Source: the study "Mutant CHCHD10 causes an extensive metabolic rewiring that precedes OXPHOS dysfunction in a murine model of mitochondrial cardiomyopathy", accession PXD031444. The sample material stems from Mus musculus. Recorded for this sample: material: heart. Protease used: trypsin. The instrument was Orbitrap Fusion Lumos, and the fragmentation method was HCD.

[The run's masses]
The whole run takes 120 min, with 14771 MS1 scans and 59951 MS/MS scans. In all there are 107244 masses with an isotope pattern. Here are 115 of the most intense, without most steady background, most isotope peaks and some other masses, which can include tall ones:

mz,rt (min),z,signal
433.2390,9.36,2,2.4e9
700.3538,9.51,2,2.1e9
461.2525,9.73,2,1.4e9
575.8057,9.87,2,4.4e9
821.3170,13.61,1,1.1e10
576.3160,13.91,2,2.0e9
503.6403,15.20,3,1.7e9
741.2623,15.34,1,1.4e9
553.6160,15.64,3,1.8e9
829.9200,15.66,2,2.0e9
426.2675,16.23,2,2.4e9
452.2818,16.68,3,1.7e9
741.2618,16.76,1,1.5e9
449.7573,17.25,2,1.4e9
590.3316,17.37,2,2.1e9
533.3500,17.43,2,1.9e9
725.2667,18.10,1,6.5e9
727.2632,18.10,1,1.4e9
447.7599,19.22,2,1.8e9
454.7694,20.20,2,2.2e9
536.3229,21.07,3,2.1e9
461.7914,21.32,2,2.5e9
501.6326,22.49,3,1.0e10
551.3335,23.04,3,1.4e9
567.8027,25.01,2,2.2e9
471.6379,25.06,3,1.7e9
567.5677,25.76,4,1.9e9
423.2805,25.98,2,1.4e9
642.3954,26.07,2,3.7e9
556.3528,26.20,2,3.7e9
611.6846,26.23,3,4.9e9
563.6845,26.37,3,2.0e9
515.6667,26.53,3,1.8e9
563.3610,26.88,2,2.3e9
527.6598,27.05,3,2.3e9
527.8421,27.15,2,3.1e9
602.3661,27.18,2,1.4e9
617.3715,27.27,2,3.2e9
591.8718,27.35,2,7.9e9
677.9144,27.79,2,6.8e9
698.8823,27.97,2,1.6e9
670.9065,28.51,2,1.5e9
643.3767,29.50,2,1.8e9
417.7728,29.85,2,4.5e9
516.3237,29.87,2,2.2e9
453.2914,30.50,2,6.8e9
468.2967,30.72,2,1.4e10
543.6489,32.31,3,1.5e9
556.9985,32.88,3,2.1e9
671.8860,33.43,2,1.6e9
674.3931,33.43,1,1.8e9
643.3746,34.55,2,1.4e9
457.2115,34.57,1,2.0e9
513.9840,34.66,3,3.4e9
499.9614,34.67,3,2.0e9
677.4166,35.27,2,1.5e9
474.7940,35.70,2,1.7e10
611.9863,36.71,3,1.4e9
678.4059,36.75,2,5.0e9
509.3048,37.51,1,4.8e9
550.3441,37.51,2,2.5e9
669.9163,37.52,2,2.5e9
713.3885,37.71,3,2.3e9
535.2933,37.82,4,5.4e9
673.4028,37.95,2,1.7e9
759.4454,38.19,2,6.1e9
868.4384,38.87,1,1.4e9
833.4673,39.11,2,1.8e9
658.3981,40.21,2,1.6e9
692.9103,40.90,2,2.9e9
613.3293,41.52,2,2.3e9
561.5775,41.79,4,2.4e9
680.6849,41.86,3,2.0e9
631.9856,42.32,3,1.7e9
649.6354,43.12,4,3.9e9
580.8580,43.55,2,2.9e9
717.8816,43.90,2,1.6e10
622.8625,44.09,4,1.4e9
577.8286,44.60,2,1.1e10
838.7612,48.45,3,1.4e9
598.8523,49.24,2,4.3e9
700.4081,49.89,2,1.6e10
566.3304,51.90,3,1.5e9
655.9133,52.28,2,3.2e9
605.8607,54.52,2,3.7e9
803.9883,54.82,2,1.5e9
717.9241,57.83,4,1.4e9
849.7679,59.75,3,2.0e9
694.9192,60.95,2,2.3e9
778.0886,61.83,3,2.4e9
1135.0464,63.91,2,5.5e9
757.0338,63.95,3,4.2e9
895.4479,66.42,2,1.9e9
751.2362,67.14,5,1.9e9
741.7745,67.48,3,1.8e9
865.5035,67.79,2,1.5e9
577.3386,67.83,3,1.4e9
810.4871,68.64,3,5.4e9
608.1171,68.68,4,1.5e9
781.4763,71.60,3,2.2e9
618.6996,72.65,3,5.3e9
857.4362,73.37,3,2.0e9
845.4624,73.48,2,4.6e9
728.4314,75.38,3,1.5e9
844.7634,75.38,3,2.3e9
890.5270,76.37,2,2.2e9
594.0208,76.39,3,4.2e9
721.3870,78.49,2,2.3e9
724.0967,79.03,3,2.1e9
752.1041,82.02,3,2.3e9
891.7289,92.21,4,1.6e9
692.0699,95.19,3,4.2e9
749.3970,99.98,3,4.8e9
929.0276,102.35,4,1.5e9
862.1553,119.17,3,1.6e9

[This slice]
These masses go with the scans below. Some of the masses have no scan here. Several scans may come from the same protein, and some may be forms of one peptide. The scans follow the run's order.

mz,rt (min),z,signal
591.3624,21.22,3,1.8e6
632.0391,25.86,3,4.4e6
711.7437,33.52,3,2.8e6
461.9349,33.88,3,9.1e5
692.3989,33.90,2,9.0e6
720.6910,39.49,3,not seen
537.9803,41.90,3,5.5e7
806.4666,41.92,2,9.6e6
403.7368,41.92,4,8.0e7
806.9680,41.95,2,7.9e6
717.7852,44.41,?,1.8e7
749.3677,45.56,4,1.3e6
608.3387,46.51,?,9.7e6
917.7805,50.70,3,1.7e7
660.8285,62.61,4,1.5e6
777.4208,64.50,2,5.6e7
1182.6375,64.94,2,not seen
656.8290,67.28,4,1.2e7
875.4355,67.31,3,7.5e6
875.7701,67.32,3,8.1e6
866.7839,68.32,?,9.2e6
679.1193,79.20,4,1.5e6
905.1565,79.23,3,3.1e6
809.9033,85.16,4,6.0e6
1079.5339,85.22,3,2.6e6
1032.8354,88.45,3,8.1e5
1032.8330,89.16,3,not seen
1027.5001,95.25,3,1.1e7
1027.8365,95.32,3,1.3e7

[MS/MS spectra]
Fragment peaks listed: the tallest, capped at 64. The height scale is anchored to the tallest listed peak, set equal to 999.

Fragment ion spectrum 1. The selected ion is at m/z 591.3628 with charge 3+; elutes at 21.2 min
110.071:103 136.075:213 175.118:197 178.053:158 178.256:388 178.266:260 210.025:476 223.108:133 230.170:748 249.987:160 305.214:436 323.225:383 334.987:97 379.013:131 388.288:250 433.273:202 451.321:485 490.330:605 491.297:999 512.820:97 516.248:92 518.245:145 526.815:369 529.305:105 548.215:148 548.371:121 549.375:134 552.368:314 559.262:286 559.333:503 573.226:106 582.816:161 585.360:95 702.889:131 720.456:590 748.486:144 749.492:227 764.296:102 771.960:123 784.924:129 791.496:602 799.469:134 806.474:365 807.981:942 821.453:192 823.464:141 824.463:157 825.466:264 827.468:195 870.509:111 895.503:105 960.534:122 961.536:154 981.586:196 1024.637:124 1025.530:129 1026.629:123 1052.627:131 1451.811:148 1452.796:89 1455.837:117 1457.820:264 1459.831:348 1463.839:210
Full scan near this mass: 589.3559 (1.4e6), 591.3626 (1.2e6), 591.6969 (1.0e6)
Proposed sequence: [TMTpro]-K[TMTpro]EDAPATK[TMTpro] (confidence 0.85) or other (confidence 0.15)
Protein: Nuclear pore complex protein Nup153 (Nup153, E9Q3G8)
Peak identities:
- whole tag, 305.214
- y1, 451.321
- b3^2+, 491.297
- b4^2+, 526.815
- y2, 552.368
- prec-H2O^3+, 585.360
- y4, 720.456
- y5, 791.496
- b3, 981.586
- b4, 1052.627

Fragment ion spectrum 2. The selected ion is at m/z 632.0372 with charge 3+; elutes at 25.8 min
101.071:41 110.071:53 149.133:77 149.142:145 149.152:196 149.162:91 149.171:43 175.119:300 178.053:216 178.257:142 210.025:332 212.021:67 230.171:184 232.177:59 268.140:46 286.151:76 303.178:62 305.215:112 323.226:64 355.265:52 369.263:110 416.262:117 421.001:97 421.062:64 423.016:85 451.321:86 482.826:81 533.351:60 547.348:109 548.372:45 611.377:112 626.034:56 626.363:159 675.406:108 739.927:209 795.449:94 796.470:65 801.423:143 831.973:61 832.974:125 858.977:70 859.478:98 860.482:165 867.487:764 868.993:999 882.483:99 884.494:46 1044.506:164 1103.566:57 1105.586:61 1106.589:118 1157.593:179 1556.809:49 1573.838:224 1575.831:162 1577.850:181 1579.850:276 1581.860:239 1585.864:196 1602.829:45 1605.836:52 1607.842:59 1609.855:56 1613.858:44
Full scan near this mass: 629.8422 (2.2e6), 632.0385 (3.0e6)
Proposed sequence: [TMTpro]-K[TMTpro]LNEQQELQR (confidence 0.99)
Protein: Nesprin-1 (Syne1, Q6ZWR6)
Peak identities:
- imm Q, 101.071
- y1, 175.119
- y2-NH3, 286.151
- y2, 303.178
- whole tag, 305.215
- b1^2+, 369.263
- y3, 416.262
- b3^2+, 482.826
- b4^2+, 547.348
- b5^2+, 611.377
- prec-H2O^3+, 626.034
- prec-NH3^3+, 626.363
- b6^2+, 675.406
- b7^2+, 739.927
- b8^2+, 796.470
- y6, 801.423
- y8, 1044.506
- y9, 1157.593

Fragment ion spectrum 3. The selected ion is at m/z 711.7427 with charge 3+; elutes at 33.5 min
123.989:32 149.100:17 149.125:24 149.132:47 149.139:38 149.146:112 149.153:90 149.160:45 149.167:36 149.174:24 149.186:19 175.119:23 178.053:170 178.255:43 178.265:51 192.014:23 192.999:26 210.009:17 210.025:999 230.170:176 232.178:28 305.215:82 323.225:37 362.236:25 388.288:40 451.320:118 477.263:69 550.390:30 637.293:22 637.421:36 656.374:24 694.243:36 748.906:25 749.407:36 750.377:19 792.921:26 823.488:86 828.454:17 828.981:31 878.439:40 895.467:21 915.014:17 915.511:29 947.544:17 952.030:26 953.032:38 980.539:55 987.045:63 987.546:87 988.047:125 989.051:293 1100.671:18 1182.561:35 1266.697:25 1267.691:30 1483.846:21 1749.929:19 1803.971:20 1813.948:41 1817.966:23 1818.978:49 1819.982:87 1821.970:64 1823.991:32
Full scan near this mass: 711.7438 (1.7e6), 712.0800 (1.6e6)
Proposed sequence: [TMTpro]-GDC[Carbamidomethyl]LQK[TMTpro]GESVK[TMTpro] (confidence 0.90)
Protein: Cold shock domain-containing protein E1 (Csde1, Q91W50)
Peak identities:
- whole tag, 305.215
- b1, 362.236
- y1, 451.320
- b2, 477.263
- y2, 550.390
- b3, 637.293
- y3, 637.421
- b8^2+, 748.906
- b8^2+ isotope, 749.407
- b4, 750.377
- y5, 823.488
- y9^2+, 828.981
- b5, 878.439

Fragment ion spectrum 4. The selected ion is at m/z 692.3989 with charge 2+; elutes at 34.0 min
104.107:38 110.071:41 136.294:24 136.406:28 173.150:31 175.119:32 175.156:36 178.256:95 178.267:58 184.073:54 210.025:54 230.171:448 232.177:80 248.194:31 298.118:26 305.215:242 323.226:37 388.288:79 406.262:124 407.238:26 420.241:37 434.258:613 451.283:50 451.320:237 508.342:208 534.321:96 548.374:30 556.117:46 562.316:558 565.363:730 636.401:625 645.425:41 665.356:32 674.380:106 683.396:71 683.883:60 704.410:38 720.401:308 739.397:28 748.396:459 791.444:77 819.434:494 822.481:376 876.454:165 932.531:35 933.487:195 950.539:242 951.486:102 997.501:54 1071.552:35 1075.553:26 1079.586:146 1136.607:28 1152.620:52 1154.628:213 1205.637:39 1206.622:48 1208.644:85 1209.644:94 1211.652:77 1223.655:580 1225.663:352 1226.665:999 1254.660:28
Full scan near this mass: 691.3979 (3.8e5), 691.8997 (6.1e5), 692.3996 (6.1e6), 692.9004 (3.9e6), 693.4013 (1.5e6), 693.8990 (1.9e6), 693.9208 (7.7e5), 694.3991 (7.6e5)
Proposed sequence: [TMTpro]-EQWAGGK[TMTpro] (confidence 0.99)
Protein: Steroid receptor RNA activator 1 (Sra1, Q80VJ2)
Peak identities:
- whole tag, 305.215
- a1, 406.262
- b1, 434.258
- y1, 451.320
- y2, 508.342
- a2, 534.321
- b2, 562.316
- y3, 565.363
- y4, 636.401
- prec-H2O^2+, 683.396
- prec-NH3^2+, 683.883
- a3, 720.401
- b3, 748.396
- b4, 819.434
- y5, 822.481
- b5, 876.454
- y6, 950.539

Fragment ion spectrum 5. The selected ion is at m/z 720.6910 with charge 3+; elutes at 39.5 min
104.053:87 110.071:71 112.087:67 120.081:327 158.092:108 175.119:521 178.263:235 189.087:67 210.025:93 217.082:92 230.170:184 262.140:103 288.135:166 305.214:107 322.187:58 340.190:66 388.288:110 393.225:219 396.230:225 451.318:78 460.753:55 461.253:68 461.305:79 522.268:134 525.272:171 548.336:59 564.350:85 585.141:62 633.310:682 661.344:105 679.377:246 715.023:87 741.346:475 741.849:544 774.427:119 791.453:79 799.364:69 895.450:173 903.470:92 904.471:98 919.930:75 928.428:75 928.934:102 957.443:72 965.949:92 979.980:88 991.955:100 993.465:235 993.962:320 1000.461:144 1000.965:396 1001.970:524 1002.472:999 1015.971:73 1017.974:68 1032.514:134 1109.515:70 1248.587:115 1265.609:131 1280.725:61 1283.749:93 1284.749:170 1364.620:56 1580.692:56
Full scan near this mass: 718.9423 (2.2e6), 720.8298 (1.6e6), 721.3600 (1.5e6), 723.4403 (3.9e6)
Proposed sequence: MK[TMTpro]DTDSEEEIREAFR (confidence 0.99)
Protein: Calmodulin-1 (Calm1, P0DP26) (or a close relative)
Peak identities:
- imm M, 104.053
- imm R-NH3, 112.087
- imm F, 120.081
- y1-NH3, 158.092
- y1, 175.119
- int DT-CO, 189.087
- int DT, 217.082
- whole tag, 305.214
- y2, 322.187
- b3^2+, 340.190
- y3, 393.225
- y6^2+, 396.230
- y7^2+, 460.753
- y4, 522.268
- y8^2+, 525.272
- int K[TMTpro]D, 548.336
- b2, 564.350
- y10^2+, 633.310
- y5-NH3, 661.344
- b3, 679.377
- y12^2+, 741.346
- b10^2+, 741.849
- y6-NH3, 774.427
- y6, 791.453
- b5, 895.450
- y7-NH3, 903.470
- y7-NH3 isotope, 904.471
- y8-NH3, 1032.514
- y10-NH3, 1248.587
- y10, 1265.609

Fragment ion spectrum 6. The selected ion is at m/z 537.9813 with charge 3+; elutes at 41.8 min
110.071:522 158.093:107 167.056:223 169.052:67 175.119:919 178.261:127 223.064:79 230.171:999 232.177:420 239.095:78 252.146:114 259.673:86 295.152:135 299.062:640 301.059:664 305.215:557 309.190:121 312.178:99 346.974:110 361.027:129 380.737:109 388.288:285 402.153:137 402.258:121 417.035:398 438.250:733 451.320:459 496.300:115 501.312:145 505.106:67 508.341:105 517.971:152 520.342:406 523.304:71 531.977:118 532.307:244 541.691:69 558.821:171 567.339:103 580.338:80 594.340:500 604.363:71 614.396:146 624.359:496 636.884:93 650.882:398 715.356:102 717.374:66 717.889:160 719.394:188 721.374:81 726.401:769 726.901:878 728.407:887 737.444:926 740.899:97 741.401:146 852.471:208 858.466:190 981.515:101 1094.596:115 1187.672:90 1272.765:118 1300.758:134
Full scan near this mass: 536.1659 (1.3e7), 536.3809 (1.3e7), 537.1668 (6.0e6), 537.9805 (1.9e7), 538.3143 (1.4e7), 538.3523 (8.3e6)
Proposed sequence: [TMTpro]-GRLEDLGAALHR (confidence 0.99)
Protein: Inactive ADP-ribosyltransferase ARH2 (Adprhl1, Q8BGK2)
Peak identities:
- imm H, 110.071
- y1-NH3, 158.093
- y1, 175.119
- b2^2+, 259.673
- y2-NH3, 295.152
- whole tag, 305.215
- y2, 312.178
- b4^2+, 380.737
- b5^2+, 438.250
- y4, 496.300
- b2-NH3, 501.312
- b7^2+, 523.304
- prec-H2O^3+, 531.977
- prec-NH3^3+, 532.307
- b8^2+, 558.821
- y5, 567.339
- b9^2+, 594.340
- b3-NH3, 614.396
- y6, 624.359
- b10^2+, 650.882
- y7, 737.444
- y8, 852.471
- b5-NH3, 858.466
- y9, 981.515
- y10, 1094.596
- b9, 1187.672
- a10, 1272.765
- b10, 1300.758

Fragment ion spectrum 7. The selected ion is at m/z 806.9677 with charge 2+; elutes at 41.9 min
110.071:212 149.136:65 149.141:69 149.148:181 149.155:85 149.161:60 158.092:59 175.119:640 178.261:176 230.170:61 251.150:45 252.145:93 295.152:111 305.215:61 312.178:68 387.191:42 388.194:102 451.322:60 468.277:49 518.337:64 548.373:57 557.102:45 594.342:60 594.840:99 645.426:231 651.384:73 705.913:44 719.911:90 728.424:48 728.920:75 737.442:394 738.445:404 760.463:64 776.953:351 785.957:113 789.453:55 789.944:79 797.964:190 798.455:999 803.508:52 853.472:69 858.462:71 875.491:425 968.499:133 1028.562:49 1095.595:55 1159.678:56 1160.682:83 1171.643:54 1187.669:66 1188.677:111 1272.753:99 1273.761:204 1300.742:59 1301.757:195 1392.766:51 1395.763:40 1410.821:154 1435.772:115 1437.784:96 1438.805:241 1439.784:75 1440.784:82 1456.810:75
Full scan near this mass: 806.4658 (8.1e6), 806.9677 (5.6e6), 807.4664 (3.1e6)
Proposed sequence: [TMTpro]-GRLEDLGAALHR isolated at M+1 (confidence 0.99)
Protein: Inactive ADP-ribosyltransferase ARH2 (Adprhl1, Q8BGK2)
Peak identities:
- imm H, 110.071
- y1-NH3, 158.092
- y1, 175.119
- y2-NH3, 295.152
- whole tag, 305.215
- y2, 312.178
- b2, 518.337
- b9^2+, 594.342
- b9^2+ isotope, 594.840
- y7, 737.442
- y7 isotope, 738.445
- b4, 760.463
- b5-NH3, 858.462
- b5, 875.491
- b7-NH3, 1028.562
- a9, 1159.678
- a9 isotope, 1160.682
- b9, 1187.669
- b9 isotope, 1188.677

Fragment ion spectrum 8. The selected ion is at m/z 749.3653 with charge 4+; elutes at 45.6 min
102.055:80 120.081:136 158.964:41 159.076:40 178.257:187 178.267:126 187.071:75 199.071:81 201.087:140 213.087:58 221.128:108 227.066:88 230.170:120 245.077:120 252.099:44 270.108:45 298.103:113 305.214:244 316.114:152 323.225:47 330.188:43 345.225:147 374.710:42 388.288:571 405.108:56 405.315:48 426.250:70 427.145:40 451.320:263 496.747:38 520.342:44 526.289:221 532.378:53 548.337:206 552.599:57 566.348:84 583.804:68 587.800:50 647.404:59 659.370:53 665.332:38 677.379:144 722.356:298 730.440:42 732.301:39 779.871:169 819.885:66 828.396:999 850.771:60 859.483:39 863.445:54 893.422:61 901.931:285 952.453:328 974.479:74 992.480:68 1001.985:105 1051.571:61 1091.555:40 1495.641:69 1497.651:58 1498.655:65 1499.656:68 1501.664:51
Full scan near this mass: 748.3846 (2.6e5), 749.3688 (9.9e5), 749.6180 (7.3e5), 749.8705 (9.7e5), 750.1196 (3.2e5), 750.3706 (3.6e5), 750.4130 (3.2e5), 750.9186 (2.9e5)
Proposed sequence: EDAEDK[TMTpro]VTFPDNYDAEERDK[TMTpro] (confidence 0.99)
Protein: Inactive ADP-ribosyltransferase ARH2 (Adprhl1, Q8BGK2)
Peak identities:
- a1, 102.055
- imm F, 120.081
- int DA-CO, 159.076
- int DA, 187.071
- int AE, 201.087
- int PD, 213.087
- b2-H2O, 227.066
- b2, 245.077
- b3-H2O, 298.103
- whole tag, 305.214
- b3, 316.114
- y4^2+, 426.250
- b4-H2O, 427.145
- y1, 451.320
- b6^2+, 496.747
- y6^2+, 526.289
- int K[TMTpro]V, 532.378
- y2-H2O, 548.337
- y11^3+, 552.599
- y2, 566.348
- y7^2+, 583.804
- b8-H2O^2+, 587.800
- int DK[TMTpro]V, 647.404
- int EDK[TMTpro]-H2O, 659.370
- y8^2+, 665.332
- int EDK[TMTpro], 677.379
- y9^2+, 722.356
- y10^2+, 779.871
- y11-NH3^2+, 819.885
- y11^2+, 828.396
- y16^3+, 850.771
- y12-NH3^2+, 893.422
- y12^2+, 901.931
- y13^2+, 952.453
- b6-H2O, 974.479
- b6, 992.480
- y14^2+, 1001.985
- y6, 1051.571
- b7, 1091.555

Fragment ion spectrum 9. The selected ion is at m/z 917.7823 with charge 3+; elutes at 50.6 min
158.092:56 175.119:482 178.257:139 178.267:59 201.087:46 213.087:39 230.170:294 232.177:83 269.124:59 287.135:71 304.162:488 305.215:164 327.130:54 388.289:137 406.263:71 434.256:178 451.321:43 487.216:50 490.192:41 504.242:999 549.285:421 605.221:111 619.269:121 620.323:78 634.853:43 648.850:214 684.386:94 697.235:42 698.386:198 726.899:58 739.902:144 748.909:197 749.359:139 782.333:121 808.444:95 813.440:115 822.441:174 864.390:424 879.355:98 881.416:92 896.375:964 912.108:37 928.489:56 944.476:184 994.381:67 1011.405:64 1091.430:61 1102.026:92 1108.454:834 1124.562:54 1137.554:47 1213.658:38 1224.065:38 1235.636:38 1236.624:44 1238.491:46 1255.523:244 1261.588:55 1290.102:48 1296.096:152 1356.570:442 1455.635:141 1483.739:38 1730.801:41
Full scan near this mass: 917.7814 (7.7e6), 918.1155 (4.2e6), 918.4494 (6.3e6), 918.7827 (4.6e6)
Proposed sequence: [TMTpro]-EDAEDK[TMTpro]VTFPDNYDAEER (confidence 0.99)
Protein: Inactive ADP-ribosyltransferase ARH2 (Adprhl1, Q8BGK2)
Peak identities:
- y1-NH3, 158.092
- y1, 175.119
- int AE, 201.087
- int PD, 213.087
- y2-NH3, 287.135
- y2, 304.162
- whole tag, 305.215
- int PDN, 327.130
- a1, 406.263
- b1, 434.256
- y4-NH3, 487.216
- int PDNY, 490.192
- y4, 504.242
- b2, 549.285
- int PDNYD, 605.221
- y5, 619.269
- b3, 620.323
- b6^2+, 648.850
- b7^2+, 698.386
- b8-H2O^2+, 739.902
- b8^2+, 748.909
- b4, 749.359
- y6, 782.333
- b9-H2O^2+, 813.440
- b9^2+, 822.441
- b5, 864.390
- y7-NH3, 879.355
- y7, 896.375
- prec-NH3^3+, 912.108
- b11^2+, 928.489
- y13^2+, 944.476
- y8-NH3, 994.381
- y8, 1011.405
- y9-NH3, 1091.430
- y16^2+, 1102.026
- y9, 1108.454
- y10-NH3, 1238.491
- y10, 1255.523
- y11, 1356.570
- y12, 1455.635

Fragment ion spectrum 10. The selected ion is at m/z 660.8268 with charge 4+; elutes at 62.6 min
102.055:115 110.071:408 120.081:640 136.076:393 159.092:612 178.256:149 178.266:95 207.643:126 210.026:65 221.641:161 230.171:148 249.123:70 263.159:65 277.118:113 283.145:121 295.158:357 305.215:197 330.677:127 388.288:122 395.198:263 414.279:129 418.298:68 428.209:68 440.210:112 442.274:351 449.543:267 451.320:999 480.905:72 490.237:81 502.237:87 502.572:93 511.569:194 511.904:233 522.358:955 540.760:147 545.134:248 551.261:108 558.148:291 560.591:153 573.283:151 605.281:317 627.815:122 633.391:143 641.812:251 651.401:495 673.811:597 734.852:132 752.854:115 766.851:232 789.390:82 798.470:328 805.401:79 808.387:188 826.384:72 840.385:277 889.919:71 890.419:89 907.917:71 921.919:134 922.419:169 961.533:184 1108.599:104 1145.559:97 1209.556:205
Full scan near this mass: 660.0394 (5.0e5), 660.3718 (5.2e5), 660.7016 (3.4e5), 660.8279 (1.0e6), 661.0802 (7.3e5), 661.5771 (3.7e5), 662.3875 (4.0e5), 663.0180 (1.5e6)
Proposed sequence: [TMTpro]-HM[Oxidation]AEYQEHWFYFEAK[TMTpro] (confidence 0.99)
Protein: Inactive ADP-ribosyltransferase ARH2 (Adprhl1, Q8BGK2)
Peak identities:
- imm E, 102.055
- imm H, 110.071
- imm F, 120.081
- imm Y, 136.076
- imm W, 159.092
- b1^2+, 221.641
- int FE-CO, 249.123
- int FE, 277.118
- b2^2+, 295.158
- whole tag, 305.215
- b3^2+, 330.677
- b4^2+, 395.198
- a1, 414.279
- b1, 442.274
- b8^3+, 449.543
- y1, 451.320
- b9^3+, 511.569
- b9^3+ isotope, 511.904
- y2, 522.358
- b6^2+, 540.760
- b10^3+, 560.591
- b7^2+, 605.281
- y3-H2O, 633.391
- y3, 651.401
- b8^2+, 673.811
- b9^2+, 766.851
- b4, 789.390
- y4, 798.470
- b10^2+, 840.385
- b11^2+, 921.919
- b11^2+ isotope, 922.419
- y5, 961.533
- y6, 1108.599
- b7-CH4SO, 1145.559
- b7, 1209.556

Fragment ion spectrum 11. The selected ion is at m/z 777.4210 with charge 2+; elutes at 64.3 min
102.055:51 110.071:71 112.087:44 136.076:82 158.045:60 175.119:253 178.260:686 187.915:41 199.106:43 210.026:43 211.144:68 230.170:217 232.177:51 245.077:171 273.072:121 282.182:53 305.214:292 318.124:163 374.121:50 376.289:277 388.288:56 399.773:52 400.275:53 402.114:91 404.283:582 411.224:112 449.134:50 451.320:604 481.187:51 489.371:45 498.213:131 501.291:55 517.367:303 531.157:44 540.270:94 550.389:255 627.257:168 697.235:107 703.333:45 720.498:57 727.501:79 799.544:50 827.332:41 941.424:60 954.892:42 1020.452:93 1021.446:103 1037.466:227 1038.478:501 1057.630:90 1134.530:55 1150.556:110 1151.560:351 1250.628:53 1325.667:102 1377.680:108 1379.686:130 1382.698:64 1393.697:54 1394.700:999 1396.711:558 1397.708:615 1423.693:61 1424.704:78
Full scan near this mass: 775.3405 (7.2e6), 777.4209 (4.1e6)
Proposed sequence: [TMTpro]-VLPLAEEYC[Carbamidomethyl]R (confidence 0.99)
Protein: Inactive ADP-ribosyltransferase ARH2 (Adprhl1, Q8BGK2)
Peak identities:
- imm E, 102.055
- imm R-NH3, 112.087
- imm Y, 136.076
- y1, 175.119
- int PLA, 282.182
- whole tag, 305.214
- y2-NH3, 318.124
- a1, 376.289
- b1, 404.283
- int PLAE, 411.224
- y3-NH3, 481.187
- a2, 489.371
- y3, 498.213
- b2, 517.367
- int PLAEE, 540.270
- y4, 627.257
- int PLAEEY, 703.333
- b4, 727.501
- y6, 827.332
- y8-NH3, 1020.452
- y8-NH3 isotope, 1021.446
- y8, 1037.466
- y9, 1150.556

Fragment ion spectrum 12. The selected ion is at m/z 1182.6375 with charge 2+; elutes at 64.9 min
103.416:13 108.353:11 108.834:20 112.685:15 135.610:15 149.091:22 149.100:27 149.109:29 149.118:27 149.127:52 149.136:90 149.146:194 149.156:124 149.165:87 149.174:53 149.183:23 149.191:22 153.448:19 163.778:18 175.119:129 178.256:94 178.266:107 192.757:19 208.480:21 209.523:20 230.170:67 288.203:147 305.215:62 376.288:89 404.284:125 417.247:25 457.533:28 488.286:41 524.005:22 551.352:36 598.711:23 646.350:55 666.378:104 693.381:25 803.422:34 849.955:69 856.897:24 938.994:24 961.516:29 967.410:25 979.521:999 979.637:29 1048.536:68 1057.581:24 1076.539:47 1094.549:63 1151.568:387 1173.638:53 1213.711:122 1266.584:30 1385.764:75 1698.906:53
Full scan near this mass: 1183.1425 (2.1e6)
Proposed sequence: [TMTpro]-VFDK[TMTpro]DGN[Deamidated]GYISAAELR (confidence 0.99)
Protein: Calmodulin-1 (Calm1, P0DP26)
Peak identities:
- y1, 175.119
- y2, 288.203
- whole tag, 305.215
- a1, 376.288
- b1, 404.284
- y3, 417.247
- y4, 488.286
- b2, 551.352
- y6, 646.350
- b3, 666.378
- b9^2+, 803.422
- y13^2+, 849.955
- b12^2+, 938.994
- y9-H2O, 961.516
- y9, 979.521
- y10-H2O, 1076.539
- y10, 1094.549
- y11, 1151.568
- prec-H2O^2+, 1173.638
- b5, 1213.711
- y12, 1266.584
- b7, 1385.764
- y13, 1698.906

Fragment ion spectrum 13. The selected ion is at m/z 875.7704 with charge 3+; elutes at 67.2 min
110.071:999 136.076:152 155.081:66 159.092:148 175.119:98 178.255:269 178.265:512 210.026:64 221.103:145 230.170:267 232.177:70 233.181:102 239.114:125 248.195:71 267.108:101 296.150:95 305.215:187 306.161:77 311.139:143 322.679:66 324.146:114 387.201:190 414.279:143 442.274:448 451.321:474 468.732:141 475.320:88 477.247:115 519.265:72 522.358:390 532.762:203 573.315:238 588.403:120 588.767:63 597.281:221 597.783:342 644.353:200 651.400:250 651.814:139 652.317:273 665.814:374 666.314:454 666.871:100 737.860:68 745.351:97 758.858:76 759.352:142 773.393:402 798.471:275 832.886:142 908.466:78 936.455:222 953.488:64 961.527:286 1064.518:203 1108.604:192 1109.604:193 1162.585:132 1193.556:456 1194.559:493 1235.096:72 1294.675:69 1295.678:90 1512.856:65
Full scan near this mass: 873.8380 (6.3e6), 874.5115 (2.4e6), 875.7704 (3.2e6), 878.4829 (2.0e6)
Proposed sequence: [TMTpro]-HMAEYQEHWFYFEAK[TMTpro] isolated at M+1 (confidence 0.99)
Protein: Inactive ADP-ribosyltransferase ARH2 (Adprhl1, Q8BGK2)
Peak identities:
- imm H, 110.071
- imm Y, 136.076
- imm W, 159.092
- int EH-CO, 239.114
- int EH, 267.108
- int HW-CO, 296.150
- whole tag, 305.215
- int FY, 311.139
- b3^2+, 322.679
- int HW, 324.146
- b4^2+, 387.201
- a1, 414.279
- b1, 442.274
- y1, 451.321
- b5^2+, 468.732
- y2, 522.358
- b6^2+, 532.762
- b2, 573.315
- b7-NH3^2+, 588.767
- b7^2+, 597.281
- b7^2+ isotope, 597.783
- b3, 644.353
- y3, 651.400
- b8^2+, 665.814
- b8^2+ isotope, 666.314
- b9^2+, 758.858
- b4, 773.393
- y4, 798.471
- a5, 908.466
- b5, 936.455
- y5, 961.527
- b6, 1064.518
- y6, 1108.604
- y6 isotope, 1109.604
- b7, 1193.556
- b7 isotope, 1194.559
- y7, 1294.675
- y7 isotope, 1295.678

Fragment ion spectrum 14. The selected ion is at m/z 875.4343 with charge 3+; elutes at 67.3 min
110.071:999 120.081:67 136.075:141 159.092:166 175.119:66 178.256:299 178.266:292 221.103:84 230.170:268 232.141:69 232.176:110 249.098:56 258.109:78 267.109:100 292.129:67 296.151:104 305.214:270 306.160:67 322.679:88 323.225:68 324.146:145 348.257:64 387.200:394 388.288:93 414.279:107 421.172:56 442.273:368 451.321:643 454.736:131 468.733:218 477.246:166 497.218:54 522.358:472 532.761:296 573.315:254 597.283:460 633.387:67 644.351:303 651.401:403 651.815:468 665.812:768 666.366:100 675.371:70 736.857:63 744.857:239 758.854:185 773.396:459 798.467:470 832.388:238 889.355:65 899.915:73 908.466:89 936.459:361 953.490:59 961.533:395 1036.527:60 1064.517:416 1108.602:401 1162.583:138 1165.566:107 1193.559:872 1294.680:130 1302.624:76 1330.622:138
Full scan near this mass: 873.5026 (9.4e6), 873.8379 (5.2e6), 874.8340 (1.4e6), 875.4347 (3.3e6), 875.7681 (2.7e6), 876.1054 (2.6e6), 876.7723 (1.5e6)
Relative to scan 10, the neutral mass is about 16.00 Da lighter. Recurring here: scan 10's b1, y1, y2, y3, y4, y5 and y6. Moved by the same mass, divided by the ion's charge: scan 10's b3^2+ to 322.679, b4 to 773.396, b4^2+ to 387.200, b6^2+ to 532.761, b7 to 1193.559.
Proposed sequence: [TMTpro]-HMAEYQEHWFYFEAK[TMTpro] (confidence 0.99)
Protein: Inactive ADP-ribosyltransferase ARH2 (Adprhl1, Q8BGK2)
Peak identities:
- imm H, 110.071
- imm F, 120.081
- imm Y, 136.075
- imm W, 159.092
- int EH-H2O, 249.098
- int QE, 258.109
- int EH, 267.109
- int YQ, 292.129
- int HW-CO, 296.151
- whole tag, 305.214
- b3^2+, 322.679
- int HW, 324.146
- b4^2+, 387.200
- a1, 414.279
- int EYQ, 421.172
- b1, 442.273
- y1, 451.321
- b5^2+, 468.733
- int WFY, 497.218
- y2, 522.358
- b6^2+, 532.761
- b2, 573.315
- b7^2+, 597.283
- y3-H2O, 633.387
- b3, 644.351
- y3, 651.401
- b8^2+, 665.812
- b9^2+, 758.854
- b4, 773.396
- y4, 798.467
- b10^2+, 832.388
- a5, 908.466
- b5, 936.459
- y5, 961.533
- a6, 1036.527
- b6, 1064.517
- y6, 1108.602
- a7, 1165.566
- b7, 1193.559
- y7, 1294.680
- a8, 1302.624
- b8, 1330.622

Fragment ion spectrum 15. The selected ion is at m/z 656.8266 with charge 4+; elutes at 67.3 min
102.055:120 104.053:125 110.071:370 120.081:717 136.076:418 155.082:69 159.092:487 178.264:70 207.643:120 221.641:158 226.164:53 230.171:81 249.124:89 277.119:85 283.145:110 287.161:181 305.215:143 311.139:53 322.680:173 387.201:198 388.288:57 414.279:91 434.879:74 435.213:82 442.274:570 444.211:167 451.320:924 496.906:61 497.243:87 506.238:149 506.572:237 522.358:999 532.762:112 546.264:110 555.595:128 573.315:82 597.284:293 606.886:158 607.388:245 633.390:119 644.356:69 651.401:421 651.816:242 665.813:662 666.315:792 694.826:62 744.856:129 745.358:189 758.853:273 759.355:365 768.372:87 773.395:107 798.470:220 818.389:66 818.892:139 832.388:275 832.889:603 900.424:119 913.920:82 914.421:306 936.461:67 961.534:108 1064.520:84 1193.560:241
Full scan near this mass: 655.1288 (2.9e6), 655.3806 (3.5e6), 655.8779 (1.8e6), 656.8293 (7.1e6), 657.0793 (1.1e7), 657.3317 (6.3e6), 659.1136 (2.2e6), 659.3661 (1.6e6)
Same neutral mass as scan 14, in a different charge state and at about the same time. Recurring here: that scan's b8^2+, b9^2+, b10^2+, y1, y2, y3, y4 and y5.
Proposed sequence: [TMTpro]-HMAEYQEHWFYFEAK[TMTpro] (confidence 0.99)
Protein: Inactive ADP-ribosyltransferase ARH2 (Adprhl1, Q8BGK2)
Peak identities:
- imm E, 102.055
- imm M, 104.053
- imm H, 110.071
- imm F, 120.081
- imm Y, 136.076
- imm W, 159.092
- b1^2+, 221.641
- y1^2+, 226.164
- int FE-CO, 249.124
- int FE, 277.119
- int FY-CO, 283.145
- b2^2+, 287.161
- whole tag, 305.215
- int FY, 311.139
- b3^2+, 322.680
- b4^2+, 387.201
- a1, 414.279
- b1, 442.274
- b8^3+, 444.211
- y1, 451.320
- b9^3+, 506.238
- b9^3+ isotope, 506.572
- y2, 522.358
- b6^2+, 532.762
- b2, 573.315
- b7^2+, 597.284
- y3-H2O, 633.390
- b3, 644.356
- y3, 651.401
- b8^2+, 665.813
- b8^2+ isotope, 666.315
- b9^2+, 758.853
- b9^2+ isotope, 759.355
- b4, 773.395
- y4, 798.470
- b10^2+, 832.388
- b11^2+, 913.920
- b5, 936.461
- y5, 961.534
- b6, 1064.520
- b7, 1193.560

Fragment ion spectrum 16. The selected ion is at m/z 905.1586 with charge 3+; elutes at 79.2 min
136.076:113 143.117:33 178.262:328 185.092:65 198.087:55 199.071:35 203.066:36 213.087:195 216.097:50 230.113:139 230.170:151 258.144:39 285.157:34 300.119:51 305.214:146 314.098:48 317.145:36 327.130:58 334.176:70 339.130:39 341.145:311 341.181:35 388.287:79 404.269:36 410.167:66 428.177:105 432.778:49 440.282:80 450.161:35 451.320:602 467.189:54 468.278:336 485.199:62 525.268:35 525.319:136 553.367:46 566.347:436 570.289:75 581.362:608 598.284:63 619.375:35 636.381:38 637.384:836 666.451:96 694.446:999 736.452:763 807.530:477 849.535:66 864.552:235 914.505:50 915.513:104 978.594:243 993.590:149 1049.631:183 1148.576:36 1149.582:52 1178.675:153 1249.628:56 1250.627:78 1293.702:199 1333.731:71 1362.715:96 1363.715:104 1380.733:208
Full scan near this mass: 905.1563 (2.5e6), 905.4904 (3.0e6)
Proposed sequence: [TMTpro]-YLLLGNAEDSPDQSGIVADK[TMTpro] (confidence 0.99)
Protein: Netrin-1 (Ntn1, O09118)
Peak identities:
- imm Y, 136.076
- int SP, 185.092
- int QS-H2O, 198.087
- int DS, 203.066
- int PD, 213.087
- int QS, 216.097
- int SGI, 258.144
- int LGN, 285.157
- int DSP, 300.119
- whole tag, 305.214
- int PDQ, 341.145
- int SPDQ, 428.177
- a1, 440.282
- y1, 451.320
- b1, 468.278
- int PDQSG, 485.199
- a2, 553.367
- y2, 566.347
- b2, 581.362
- int PDQSGI, 598.284
- y3-H2O, 619.375
- y3, 637.384
- a3, 666.451
- b3, 694.446
- y4, 736.452
- b4, 807.530
- y5, 849.535
- b5, 864.552
- b6, 978.594
- y7, 993.590
- b7, 1049.631
- b8, 1178.675
- b9, 1293.702
- y10, 1333.731
- b10-H2O, 1362.715
- b10-NH3, 1363.715
- b10, 1380.733

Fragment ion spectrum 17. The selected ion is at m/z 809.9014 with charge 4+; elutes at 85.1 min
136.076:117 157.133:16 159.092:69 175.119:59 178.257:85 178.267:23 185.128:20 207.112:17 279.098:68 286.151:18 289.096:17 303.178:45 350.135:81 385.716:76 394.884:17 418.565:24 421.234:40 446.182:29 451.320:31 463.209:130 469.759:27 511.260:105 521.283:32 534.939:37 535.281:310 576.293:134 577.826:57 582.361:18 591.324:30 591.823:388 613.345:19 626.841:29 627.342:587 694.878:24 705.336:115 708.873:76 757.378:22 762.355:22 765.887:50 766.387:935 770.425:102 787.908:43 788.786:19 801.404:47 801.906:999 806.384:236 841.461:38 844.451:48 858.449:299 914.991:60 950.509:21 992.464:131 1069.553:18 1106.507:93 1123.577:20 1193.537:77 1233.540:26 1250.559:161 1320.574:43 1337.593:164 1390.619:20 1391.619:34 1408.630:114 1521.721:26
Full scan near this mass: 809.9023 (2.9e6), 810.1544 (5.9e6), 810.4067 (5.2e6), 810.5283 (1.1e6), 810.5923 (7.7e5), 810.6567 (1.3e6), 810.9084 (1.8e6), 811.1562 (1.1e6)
Proposed sequence: [TMTpro]-RGHDAPMIAYDALLASGSNWTELC[Carbamidomethyl]QR (confidence 0.99)
Protein: Inactive ADP-ribosyltransferase ARH2 (Adprhl1, Q8BGK2)
Peak identities:
- imm Y, 136.076
- int IA-CO, 157.133
- imm W, 159.092
- y1, 175.119
- int IA, 185.128
- int YD, 279.098
- y2-NH3, 286.151
- int C[Carbamidomethyl]Q, 289.096
- y2, 303.178
- int AYD, 350.135
- b4^2+, 385.716
- b8^3+, 394.884
- b9^3+, 418.565
- b5^2+, 421.234
- y3-NH3, 446.182
- y3, 463.209
- b6^2+, 469.759
- b11^3+, 511.260
- b12^3+, 534.939
- b7^2+, 535.281
- y4, 576.293
- b8^2+, 591.823
- b9^2+, 627.342
- y5, 705.336
- b10^2+, 708.873
- b11-H2O^2+, 757.378
- b11^2+, 766.387
- b4, 770.425
- b12^2+, 801.906
- y6, 806.384
- b5, 841.461
- b13^2+, 858.449
- b14^2+, 914.991
- b15^2+, 950.509
- y7, 992.464
- b7, 1069.553
- y8, 1106.507
- y9, 1193.537
- y10-NH3, 1233.540
- y10, 1250.559
- y11-NH3, 1320.574
- y11, 1337.593
- y12-H2O, 1390.619
- y12, 1408.630
- y13, 1521.721

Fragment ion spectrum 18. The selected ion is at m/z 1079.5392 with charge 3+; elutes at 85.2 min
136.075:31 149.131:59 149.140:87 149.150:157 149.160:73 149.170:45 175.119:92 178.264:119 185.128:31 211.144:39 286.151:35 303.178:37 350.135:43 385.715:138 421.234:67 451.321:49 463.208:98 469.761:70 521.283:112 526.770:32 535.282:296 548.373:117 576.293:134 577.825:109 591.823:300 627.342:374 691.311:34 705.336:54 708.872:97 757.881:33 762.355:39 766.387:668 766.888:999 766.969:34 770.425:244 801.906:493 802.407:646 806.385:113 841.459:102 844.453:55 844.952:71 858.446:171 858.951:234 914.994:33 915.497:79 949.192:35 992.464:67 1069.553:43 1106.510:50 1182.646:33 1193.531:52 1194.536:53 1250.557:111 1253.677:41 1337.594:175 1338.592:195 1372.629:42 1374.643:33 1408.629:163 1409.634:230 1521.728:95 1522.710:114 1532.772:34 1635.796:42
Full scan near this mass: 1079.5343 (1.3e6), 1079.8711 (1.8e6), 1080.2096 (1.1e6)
Same neutral mass as scan 17, in a different charge state and at about the same time. The peaks in common include scan 17's y5, y6, y7, y8, y9, y10, y11 and y12.
Proposed sequence: [TMTpro]-RGHDAPMIAYDALLASGSNWTELC[Carbamidomethyl]QR (confidence 0.99)
Protein: Inactive ADP-ribosyltransferase ARH2 (Adprhl1, Q8BGK2)
Peak identities:
- imm Y, 136.075
- y1, 175.119
- int IA, 185.128
- y2-NH3, 286.151
- y2, 303.178
- int AYD, 350.135
- b4^2+, 385.715
- b5^2+, 421.234
- y3, 463.208
- b6^2+, 469.761
- b7-NH3^2+, 526.770
- b7^2+, 535.282
- y4, 576.293
- b8^2+, 591.823
- b9^2+, 627.342
- int PMIAYD, 691.311
- y5, 705.336
- b10^2+, 708.872
- b11^2+, 766.387
- b11^2+ isotope, 766.888
- b4, 770.425
- b12^2+, 801.906
- b12^2+ isotope, 802.407
- y6, 806.385
- b5, 841.459
- b13^2+, 858.446
- b13^2+ isotope, 858.951
- b14^2+, 914.994
- y7, 992.464
- b7, 1069.553
- y8, 1106.510
- b8, 1182.646
- y9, 1193.531
- y9 isotope, 1194.536
- y10, 1250.557
- b9, 1253.677
- y11, 1337.594
- y11 isotope, 1338.592
- y12, 1408.629
- y12 isotope, 1409.634

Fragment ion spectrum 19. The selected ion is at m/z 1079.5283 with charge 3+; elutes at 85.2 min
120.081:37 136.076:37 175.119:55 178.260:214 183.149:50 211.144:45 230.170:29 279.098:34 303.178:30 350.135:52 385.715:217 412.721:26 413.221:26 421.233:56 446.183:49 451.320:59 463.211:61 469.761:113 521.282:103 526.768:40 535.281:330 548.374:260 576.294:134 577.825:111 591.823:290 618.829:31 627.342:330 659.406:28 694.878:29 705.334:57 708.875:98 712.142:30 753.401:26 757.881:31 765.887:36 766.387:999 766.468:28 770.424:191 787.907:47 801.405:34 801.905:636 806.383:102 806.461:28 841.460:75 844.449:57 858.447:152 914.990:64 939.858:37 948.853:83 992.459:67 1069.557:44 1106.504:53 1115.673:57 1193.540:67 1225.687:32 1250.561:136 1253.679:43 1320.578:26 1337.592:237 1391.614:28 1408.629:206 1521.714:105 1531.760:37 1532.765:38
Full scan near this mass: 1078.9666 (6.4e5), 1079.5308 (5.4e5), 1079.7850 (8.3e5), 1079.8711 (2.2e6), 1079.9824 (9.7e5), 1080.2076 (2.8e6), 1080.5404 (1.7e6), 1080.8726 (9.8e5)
Same neutral mass as scan 17, at another charge and at about the same time. Shared peaks include scan 17's y6, y7, y8, y9, y10, y11, y12 and y13.
Proposed sequence: [TMTpro]-RGHDAPMIAYDALLASGSNWTELC[Carbamidomethyl]QR (confidence 0.90)
Protein: Inactive ADP-ribosyltransferase ARH2 (Adprhl1, Q8BGK2)
Peak identities:
- imm Y, 136.076
- y1, 175.119
- int YD, 279.098
- y2, 303.178
- int AYD, 350.135
- b4^2+, 385.715
- b5-NH3^2+, 412.721
- int APMI, 413.221
- b5^2+, 421.233
- y3-NH3, 446.183
- y3, 463.211
- b6^2+, 469.761
- b7-NH3^2+, 526.768
- b7^2+, 535.281
- y4, 576.294
- b8^2+, 591.823
- b9-NH3^2+, 618.829
- b9^2+, 627.342
- y5, 705.334
- b10^2+, 708.875
- b4-NH3, 753.401
- b11-NH3^2+, 757.881
- b11^2+, 766.387
- b4, 770.424
- b12^2+, 801.905
- y6, 806.383
- b5, 841.460
- b13^2+, 858.447
- b14^2+, 914.990
- y7, 992.459
- b7, 1069.557
- y8, 1106.504
- y9, 1193.540
- a9, 1225.687
- y10, 1250.561
- b9, 1253.679
- y11, 1337.592
- y12-NH3, 1391.614
- y12, 1408.629
- y13, 1521.714
- b11, 1531.760
- b11 isotope, 1532.765

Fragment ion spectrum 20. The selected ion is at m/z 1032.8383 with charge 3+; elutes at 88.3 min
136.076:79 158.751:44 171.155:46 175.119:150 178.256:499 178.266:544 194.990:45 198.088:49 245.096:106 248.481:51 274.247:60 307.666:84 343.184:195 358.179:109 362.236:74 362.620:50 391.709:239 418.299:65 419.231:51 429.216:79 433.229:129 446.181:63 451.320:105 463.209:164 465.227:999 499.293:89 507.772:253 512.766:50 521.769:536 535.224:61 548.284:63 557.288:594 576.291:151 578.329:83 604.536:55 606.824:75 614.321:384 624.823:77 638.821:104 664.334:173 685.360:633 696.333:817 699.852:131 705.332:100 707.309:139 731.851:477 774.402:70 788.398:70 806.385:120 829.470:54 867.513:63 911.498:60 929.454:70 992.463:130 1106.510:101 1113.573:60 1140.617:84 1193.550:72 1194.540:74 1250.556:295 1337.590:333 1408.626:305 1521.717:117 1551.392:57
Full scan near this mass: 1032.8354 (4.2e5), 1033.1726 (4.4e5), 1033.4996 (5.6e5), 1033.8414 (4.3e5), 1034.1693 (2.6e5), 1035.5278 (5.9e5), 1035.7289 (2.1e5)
Compared with scan 19, this peptide measures about 140.07 Da lighter. Shared peaks include that scan's y6, y7, y8, y9, y10, y11, y12 and y13. Shifted by that mass, divided by the ion's charge: that scan's b13^2+ to 788.398 (b12^2+ here).
Proposed sequence: [TMTpro]-GHDAPM[Oxidation]IAYDALLASGSNWTELC[Carbamidomethyl]QR (confidence 0.99)
Protein: Inactive ADP-ribosyltransferase ARH2 (Adprhl1, Q8BGK2)
Peak identities:
- imm Y, 136.076
- y1, 175.119
- int PM[Oxidation], 245.096
- b3^2+, 307.666
- b4^2+, 343.184
- int PM[Oxidation]I, 358.179
- b1, 362.236
- b5^2+, 391.709
- int APM[Oxidation]I, 429.216
- y3-NH3, 446.181
- y3, 463.209
- b6^2+, 465.227
- b2, 499.293
- b7-H2O^2+, 512.766
- b7^2+, 521.769
- b8-H2O^2+, 548.284
- b8^2+, 557.288
- y4, 576.291
- b3, 614.321
- b9^2+, 638.821
- b4, 685.360
- b10^2+, 696.333
- y5, 705.332
- int PM[Oxidation]IAYD, 707.309
- b11^2+, 731.851
- b12^2+, 788.398
- y6, 806.385
- b6, 929.454
- y7, 992.463
- y8, 1106.510
- b8, 1113.573
- y9, 1193.550
- y10, 1250.556
- y11, 1337.590
- y12, 1408.626
- y13, 1521.717

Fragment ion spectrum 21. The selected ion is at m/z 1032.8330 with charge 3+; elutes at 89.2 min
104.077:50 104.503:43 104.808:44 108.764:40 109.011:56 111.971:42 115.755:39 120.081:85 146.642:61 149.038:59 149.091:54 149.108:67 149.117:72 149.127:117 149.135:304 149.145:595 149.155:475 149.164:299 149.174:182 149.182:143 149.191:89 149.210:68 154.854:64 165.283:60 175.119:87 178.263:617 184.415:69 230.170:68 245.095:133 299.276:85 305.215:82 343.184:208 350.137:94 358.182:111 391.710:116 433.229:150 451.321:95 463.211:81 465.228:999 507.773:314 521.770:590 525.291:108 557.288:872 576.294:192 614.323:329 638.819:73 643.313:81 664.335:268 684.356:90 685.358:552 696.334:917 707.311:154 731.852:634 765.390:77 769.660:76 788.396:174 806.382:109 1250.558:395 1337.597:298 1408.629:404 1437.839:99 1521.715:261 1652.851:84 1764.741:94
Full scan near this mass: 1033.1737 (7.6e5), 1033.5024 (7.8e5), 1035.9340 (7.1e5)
Same precursor as scan 20. Recurring here: that scan's y1, y3, y4, y6, y10, y11, y12 and y13.
Proposed sequence: [TMTpro]-GHDAPM[Oxidation]IAYDALLASGSNWTELC[Carbamidomethyl]QR (confidence 0.99)
Protein: Inactive ADP-ribosyltransferase ARH2 (Adprhl1, Q8BGK2)
Peak identities:
- y1, 175.119
- int PM[Oxidation], 245.095
- whole tag, 305.215
- b4^2+, 343.184
- int AYD, 350.137
- int PM[Oxidation]I, 358.182
- b5^2+, 391.710
- y3, 463.211
- b6^2+, 465.228
- b7^2+, 521.770
- b8^2+, 557.288
- y4, 576.294
- b3, 614.323
- b9^2+, 638.819
- b4, 685.358
- b10^2+, 696.334
- int PM[Oxidation]IAYD, 707.311
- b11^2+, 731.852
- b12^2+, 788.396
- y6, 806.382
- y10, 1250.558
- y11, 1337.597
- y12, 1408.629
- y13, 1521.715

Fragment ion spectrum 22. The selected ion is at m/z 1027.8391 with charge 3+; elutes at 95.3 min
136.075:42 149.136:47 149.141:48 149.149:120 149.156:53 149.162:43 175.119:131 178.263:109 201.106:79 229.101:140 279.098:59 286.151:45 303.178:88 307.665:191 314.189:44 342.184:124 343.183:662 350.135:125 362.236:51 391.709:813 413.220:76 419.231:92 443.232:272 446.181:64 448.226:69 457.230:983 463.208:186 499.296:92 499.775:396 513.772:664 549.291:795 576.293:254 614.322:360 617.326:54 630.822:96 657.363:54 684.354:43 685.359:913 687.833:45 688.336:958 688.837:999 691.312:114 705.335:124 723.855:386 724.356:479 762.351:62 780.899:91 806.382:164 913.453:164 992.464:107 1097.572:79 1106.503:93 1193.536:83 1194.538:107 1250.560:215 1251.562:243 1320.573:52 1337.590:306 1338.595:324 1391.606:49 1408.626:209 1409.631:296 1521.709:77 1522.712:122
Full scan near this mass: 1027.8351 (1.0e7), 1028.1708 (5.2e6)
Proposed sequence: [TMTpro]-GHDAPMIAYDALLASGSNWTELC[Carbamidomethyl]QR isolated at M+1 (confidence 0.99)
Protein: Inactive ADP-ribosyltransferase ARH2 (Adprhl1, Q8BGK2)
Peak identities:
- imm Y, 136.075
- y1, 175.119
- int PM-CO, 201.106
- int PM, 229.101
- int YD, 279.098
- y2-NH3, 286.151
- y2, 303.178
- b3^2+, 307.665
- int PMI, 342.184
- b4^2+, 343.183
- int AYD, 350.135
- b1, 362.236
- b5^2+, 391.709
- int APMI, 413.220
- y3-NH3, 446.181
- b6-H2O^2+, 448.226
- b6^2+, 457.230
- y3, 463.208
- b2, 499.296
- b7^2+, 513.772
- b8^2+, 549.291
- y4, 576.293
- b3, 614.322
- b9^2+, 630.822
- a4, 657.363
- b4, 685.359
- b10^2+, 688.336
- b10^2+ isotope, 688.837
- int PMIAYD, 691.312
- y5, 705.335
- b11^2+, 723.855
- b11^2+ isotope, 724.356
- y6, 806.382
- b6, 913.453
- y7, 992.464
- b8, 1097.572
- y8, 1106.503
- y9, 1193.536
- y9 isotope, 1194.538
- y10, 1250.560
- y10 isotope, 1251.562
- y11-NH3, 1320.573
- y11, 1337.590
- y11 isotope, 1338.595
- y12-NH3, 1391.606
- y12, 1408.626
- y12 isotope, 1409.631
- y13, 1521.709
- y13 isotope, 1522.712

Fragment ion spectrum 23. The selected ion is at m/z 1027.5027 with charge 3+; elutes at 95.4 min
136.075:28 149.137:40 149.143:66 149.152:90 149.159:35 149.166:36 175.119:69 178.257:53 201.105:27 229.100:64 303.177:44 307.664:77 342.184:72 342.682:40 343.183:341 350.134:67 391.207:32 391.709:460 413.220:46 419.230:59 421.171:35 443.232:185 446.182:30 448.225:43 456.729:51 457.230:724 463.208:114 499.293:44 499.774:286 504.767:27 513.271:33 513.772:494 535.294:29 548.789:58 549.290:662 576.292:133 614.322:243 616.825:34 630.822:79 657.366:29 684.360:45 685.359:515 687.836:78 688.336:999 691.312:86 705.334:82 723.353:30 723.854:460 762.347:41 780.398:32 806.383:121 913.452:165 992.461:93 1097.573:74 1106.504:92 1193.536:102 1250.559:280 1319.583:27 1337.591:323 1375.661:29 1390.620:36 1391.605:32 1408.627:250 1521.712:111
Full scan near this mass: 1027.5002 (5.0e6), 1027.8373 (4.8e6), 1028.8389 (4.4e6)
Compared with scan 21, the neutral mass is about 15.99 Da lighter. Shared peaks include scan 21's y1, y3, y4, y6, y10, y11, y12 and y13. Shifted by that mass, divided by the ion's charge: scan 21's b6^2+ to 457.230, b7^2+ to 513.772, b8^2+ to 549.290, b9^2+ to 630.822, b10^2+ to 688.336.
Proposed sequence: [TMTpro]-GHDAPMIAYDALLASGSNWTELC[Carbamidomethyl]QR (confidence 0.99)
Protein: Inactive ADP-ribosyltransferase ARH2 (Adprhl1, Q8BGK2)
Peak identities:
- imm Y, 136.075
- y1, 175.119
- int PM-CO, 201.105
- int PM, 229.100
- y2, 303.177
- b3^2+, 307.664
- int PMI, 342.184
- b4^2+, 343.183
- int AYD, 350.134
- b5^2+, 391.709
- int APMI, 413.220
- int AYDA, 421.171
- y3-NH3, 446.182
- b6-H2O^2+, 448.225
- b6^2+, 457.230
- y3, 463.208
- b2, 499.293
- b7-H2O^2+, 504.767
- b7^2+, 513.772
- b8^2+, 549.290
- y4, 576.292
- b3, 614.322
- b9^2+, 630.822
- a4, 657.366
- b4, 685.359
- b10^2+, 688.336
- int PMIAYD, 691.312
- y5, 705.334
- b11^2+, 723.854
- b12^2+, 780.398
- y6, 806.383
- b6, 913.452
- y7, 992.461
- b8, 1097.573
- y8, 1106.504
- y9, 1193.536
- y10, 1250.559
- y11-H2O, 1319.583
- y11, 1337.591
- b10, 1375.661
- y12-H2O, 1390.620
- y12-NH3, 1391.605
- y12, 1408.627
- y13, 1521.712

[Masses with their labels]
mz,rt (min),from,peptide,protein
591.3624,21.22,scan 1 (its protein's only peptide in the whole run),[TMTpro]-K[TMTpro]EDAPATK[TMTpro],Nup153 (rests on one peptide)
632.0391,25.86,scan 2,[TMTpro]-K[TMTpro]LNEQQELQR,Syne1
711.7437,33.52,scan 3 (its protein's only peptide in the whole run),[TMTpro]-GDC[Carbamidomethyl]LQK[TMTpro]GESVK[TMTpro],Csde1 (rests on one peptide)
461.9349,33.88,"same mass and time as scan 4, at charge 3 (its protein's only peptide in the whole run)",[TMTpro]-EQWAGGK[TMTpro],Sra1 (rests on one peptide)
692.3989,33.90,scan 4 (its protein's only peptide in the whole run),[TMTpro]-EQWAGGK[TMTpro],Sra1 (rests on one peptide)
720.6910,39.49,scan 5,MK[TMTpro]DTDSEEEIREAFR,Calm1 (or a close relative)
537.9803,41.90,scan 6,[TMTpro]-GRLEDLGAALHR,Adprhl1
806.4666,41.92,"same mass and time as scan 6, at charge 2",[TMTpro]-GRLEDLGAALHR,Adprhl1
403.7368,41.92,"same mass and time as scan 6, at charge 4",[TMTpro]-GRLEDLGAALHR,Adprhl1
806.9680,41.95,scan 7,[TMTpro]-GRLEDLGAALHR isolated at M+1,Adprhl1
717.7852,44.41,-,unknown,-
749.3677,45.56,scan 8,EDAEDK[TMTpro]VTFPDNYDAEERDK[TMTpro],Adprhl1
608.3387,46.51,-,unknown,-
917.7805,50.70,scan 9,[TMTpro]-EDAEDK[TMTpro]VTFPDNYDAEER,Adprhl1
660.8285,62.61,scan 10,[TMTpro]-HM[Oxidation]AEYQEHWFYFEAK[TMTpro],Adprhl1
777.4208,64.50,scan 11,[TMTpro]-VLPLAEEYC[Carbamidomethyl]R,Adprhl1
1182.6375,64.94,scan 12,[TMTpro]-VFDK[TMTpro]DGN[Deamidated]GYISAAELR,Calm1
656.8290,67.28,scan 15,[TMTpro]-HMAEYQEHWFYFEAK[TMTpro],Adprhl1
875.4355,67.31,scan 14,[TMTpro]-HMAEYQEHWFYFEAK[TMTpro],Adprhl1
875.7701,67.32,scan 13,[TMTpro]-HMAEYQEHWFYFEAK[TMTpro] isolated at M+1,Adprhl1
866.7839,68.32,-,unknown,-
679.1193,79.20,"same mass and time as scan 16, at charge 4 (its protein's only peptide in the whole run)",[TMTpro]-YLLLGNAEDSPDQSGIVADK[TMTpro],Ntn1 (rests on one peptide)
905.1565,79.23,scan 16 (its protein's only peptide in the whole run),[TMTpro]-YLLLGNAEDSPDQSGIVADK[TMTpro],Ntn1 (rests on one peptide)
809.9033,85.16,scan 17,[TMTpro]-RGHDAPMIAYDALLASGSNWTELC[Carbamidomethyl]QR,Adprhl1
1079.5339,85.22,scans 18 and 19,[TMTpro]-RGHDAPMIAYDALLASGSNWTELC[Carbamidomethyl]QR,Adprhl1
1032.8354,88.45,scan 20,[TMTpro]-GHDAPM[Oxidation]IAYDALLASGSNWTELC[Carbamidomethyl]QR,Adprhl1
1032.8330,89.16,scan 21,[TMTpro]-GHDAPM[Oxidation]IAYDALLASGSNWTELC[Carbamidomethyl]QR,Adprhl1
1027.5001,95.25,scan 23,[TMTpro]-GHDAPMIAYDALLASGSNWTELC[Carbamidomethyl]QR,Adprhl1
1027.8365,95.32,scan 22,[TMTpro]-GHDAPMIAYDALLASGSNWTELC[Carbamidomethyl]QR isolated at M+1,Adprhl1

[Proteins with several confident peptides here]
- Scans 5 and 12: 2 peptides of Calmodulin-1 (Calm1, P0DP26). These scans cover residues 77-107 of its 149 residues. 1 of the peptides could also come from a close relative.
- Scans 6, 7, 8, 9, 10, 11, 13, 14, 15, 17, 18, 19, 20, 21, 22 and 23: 7 peptides of Inactive ADP-ribosyltransferase ARH2 (Adprhl1, Q8BGK2). These scans cover residues 198-207, 212-226, 238-257, 271-296 and 336-347 of its 353 residues.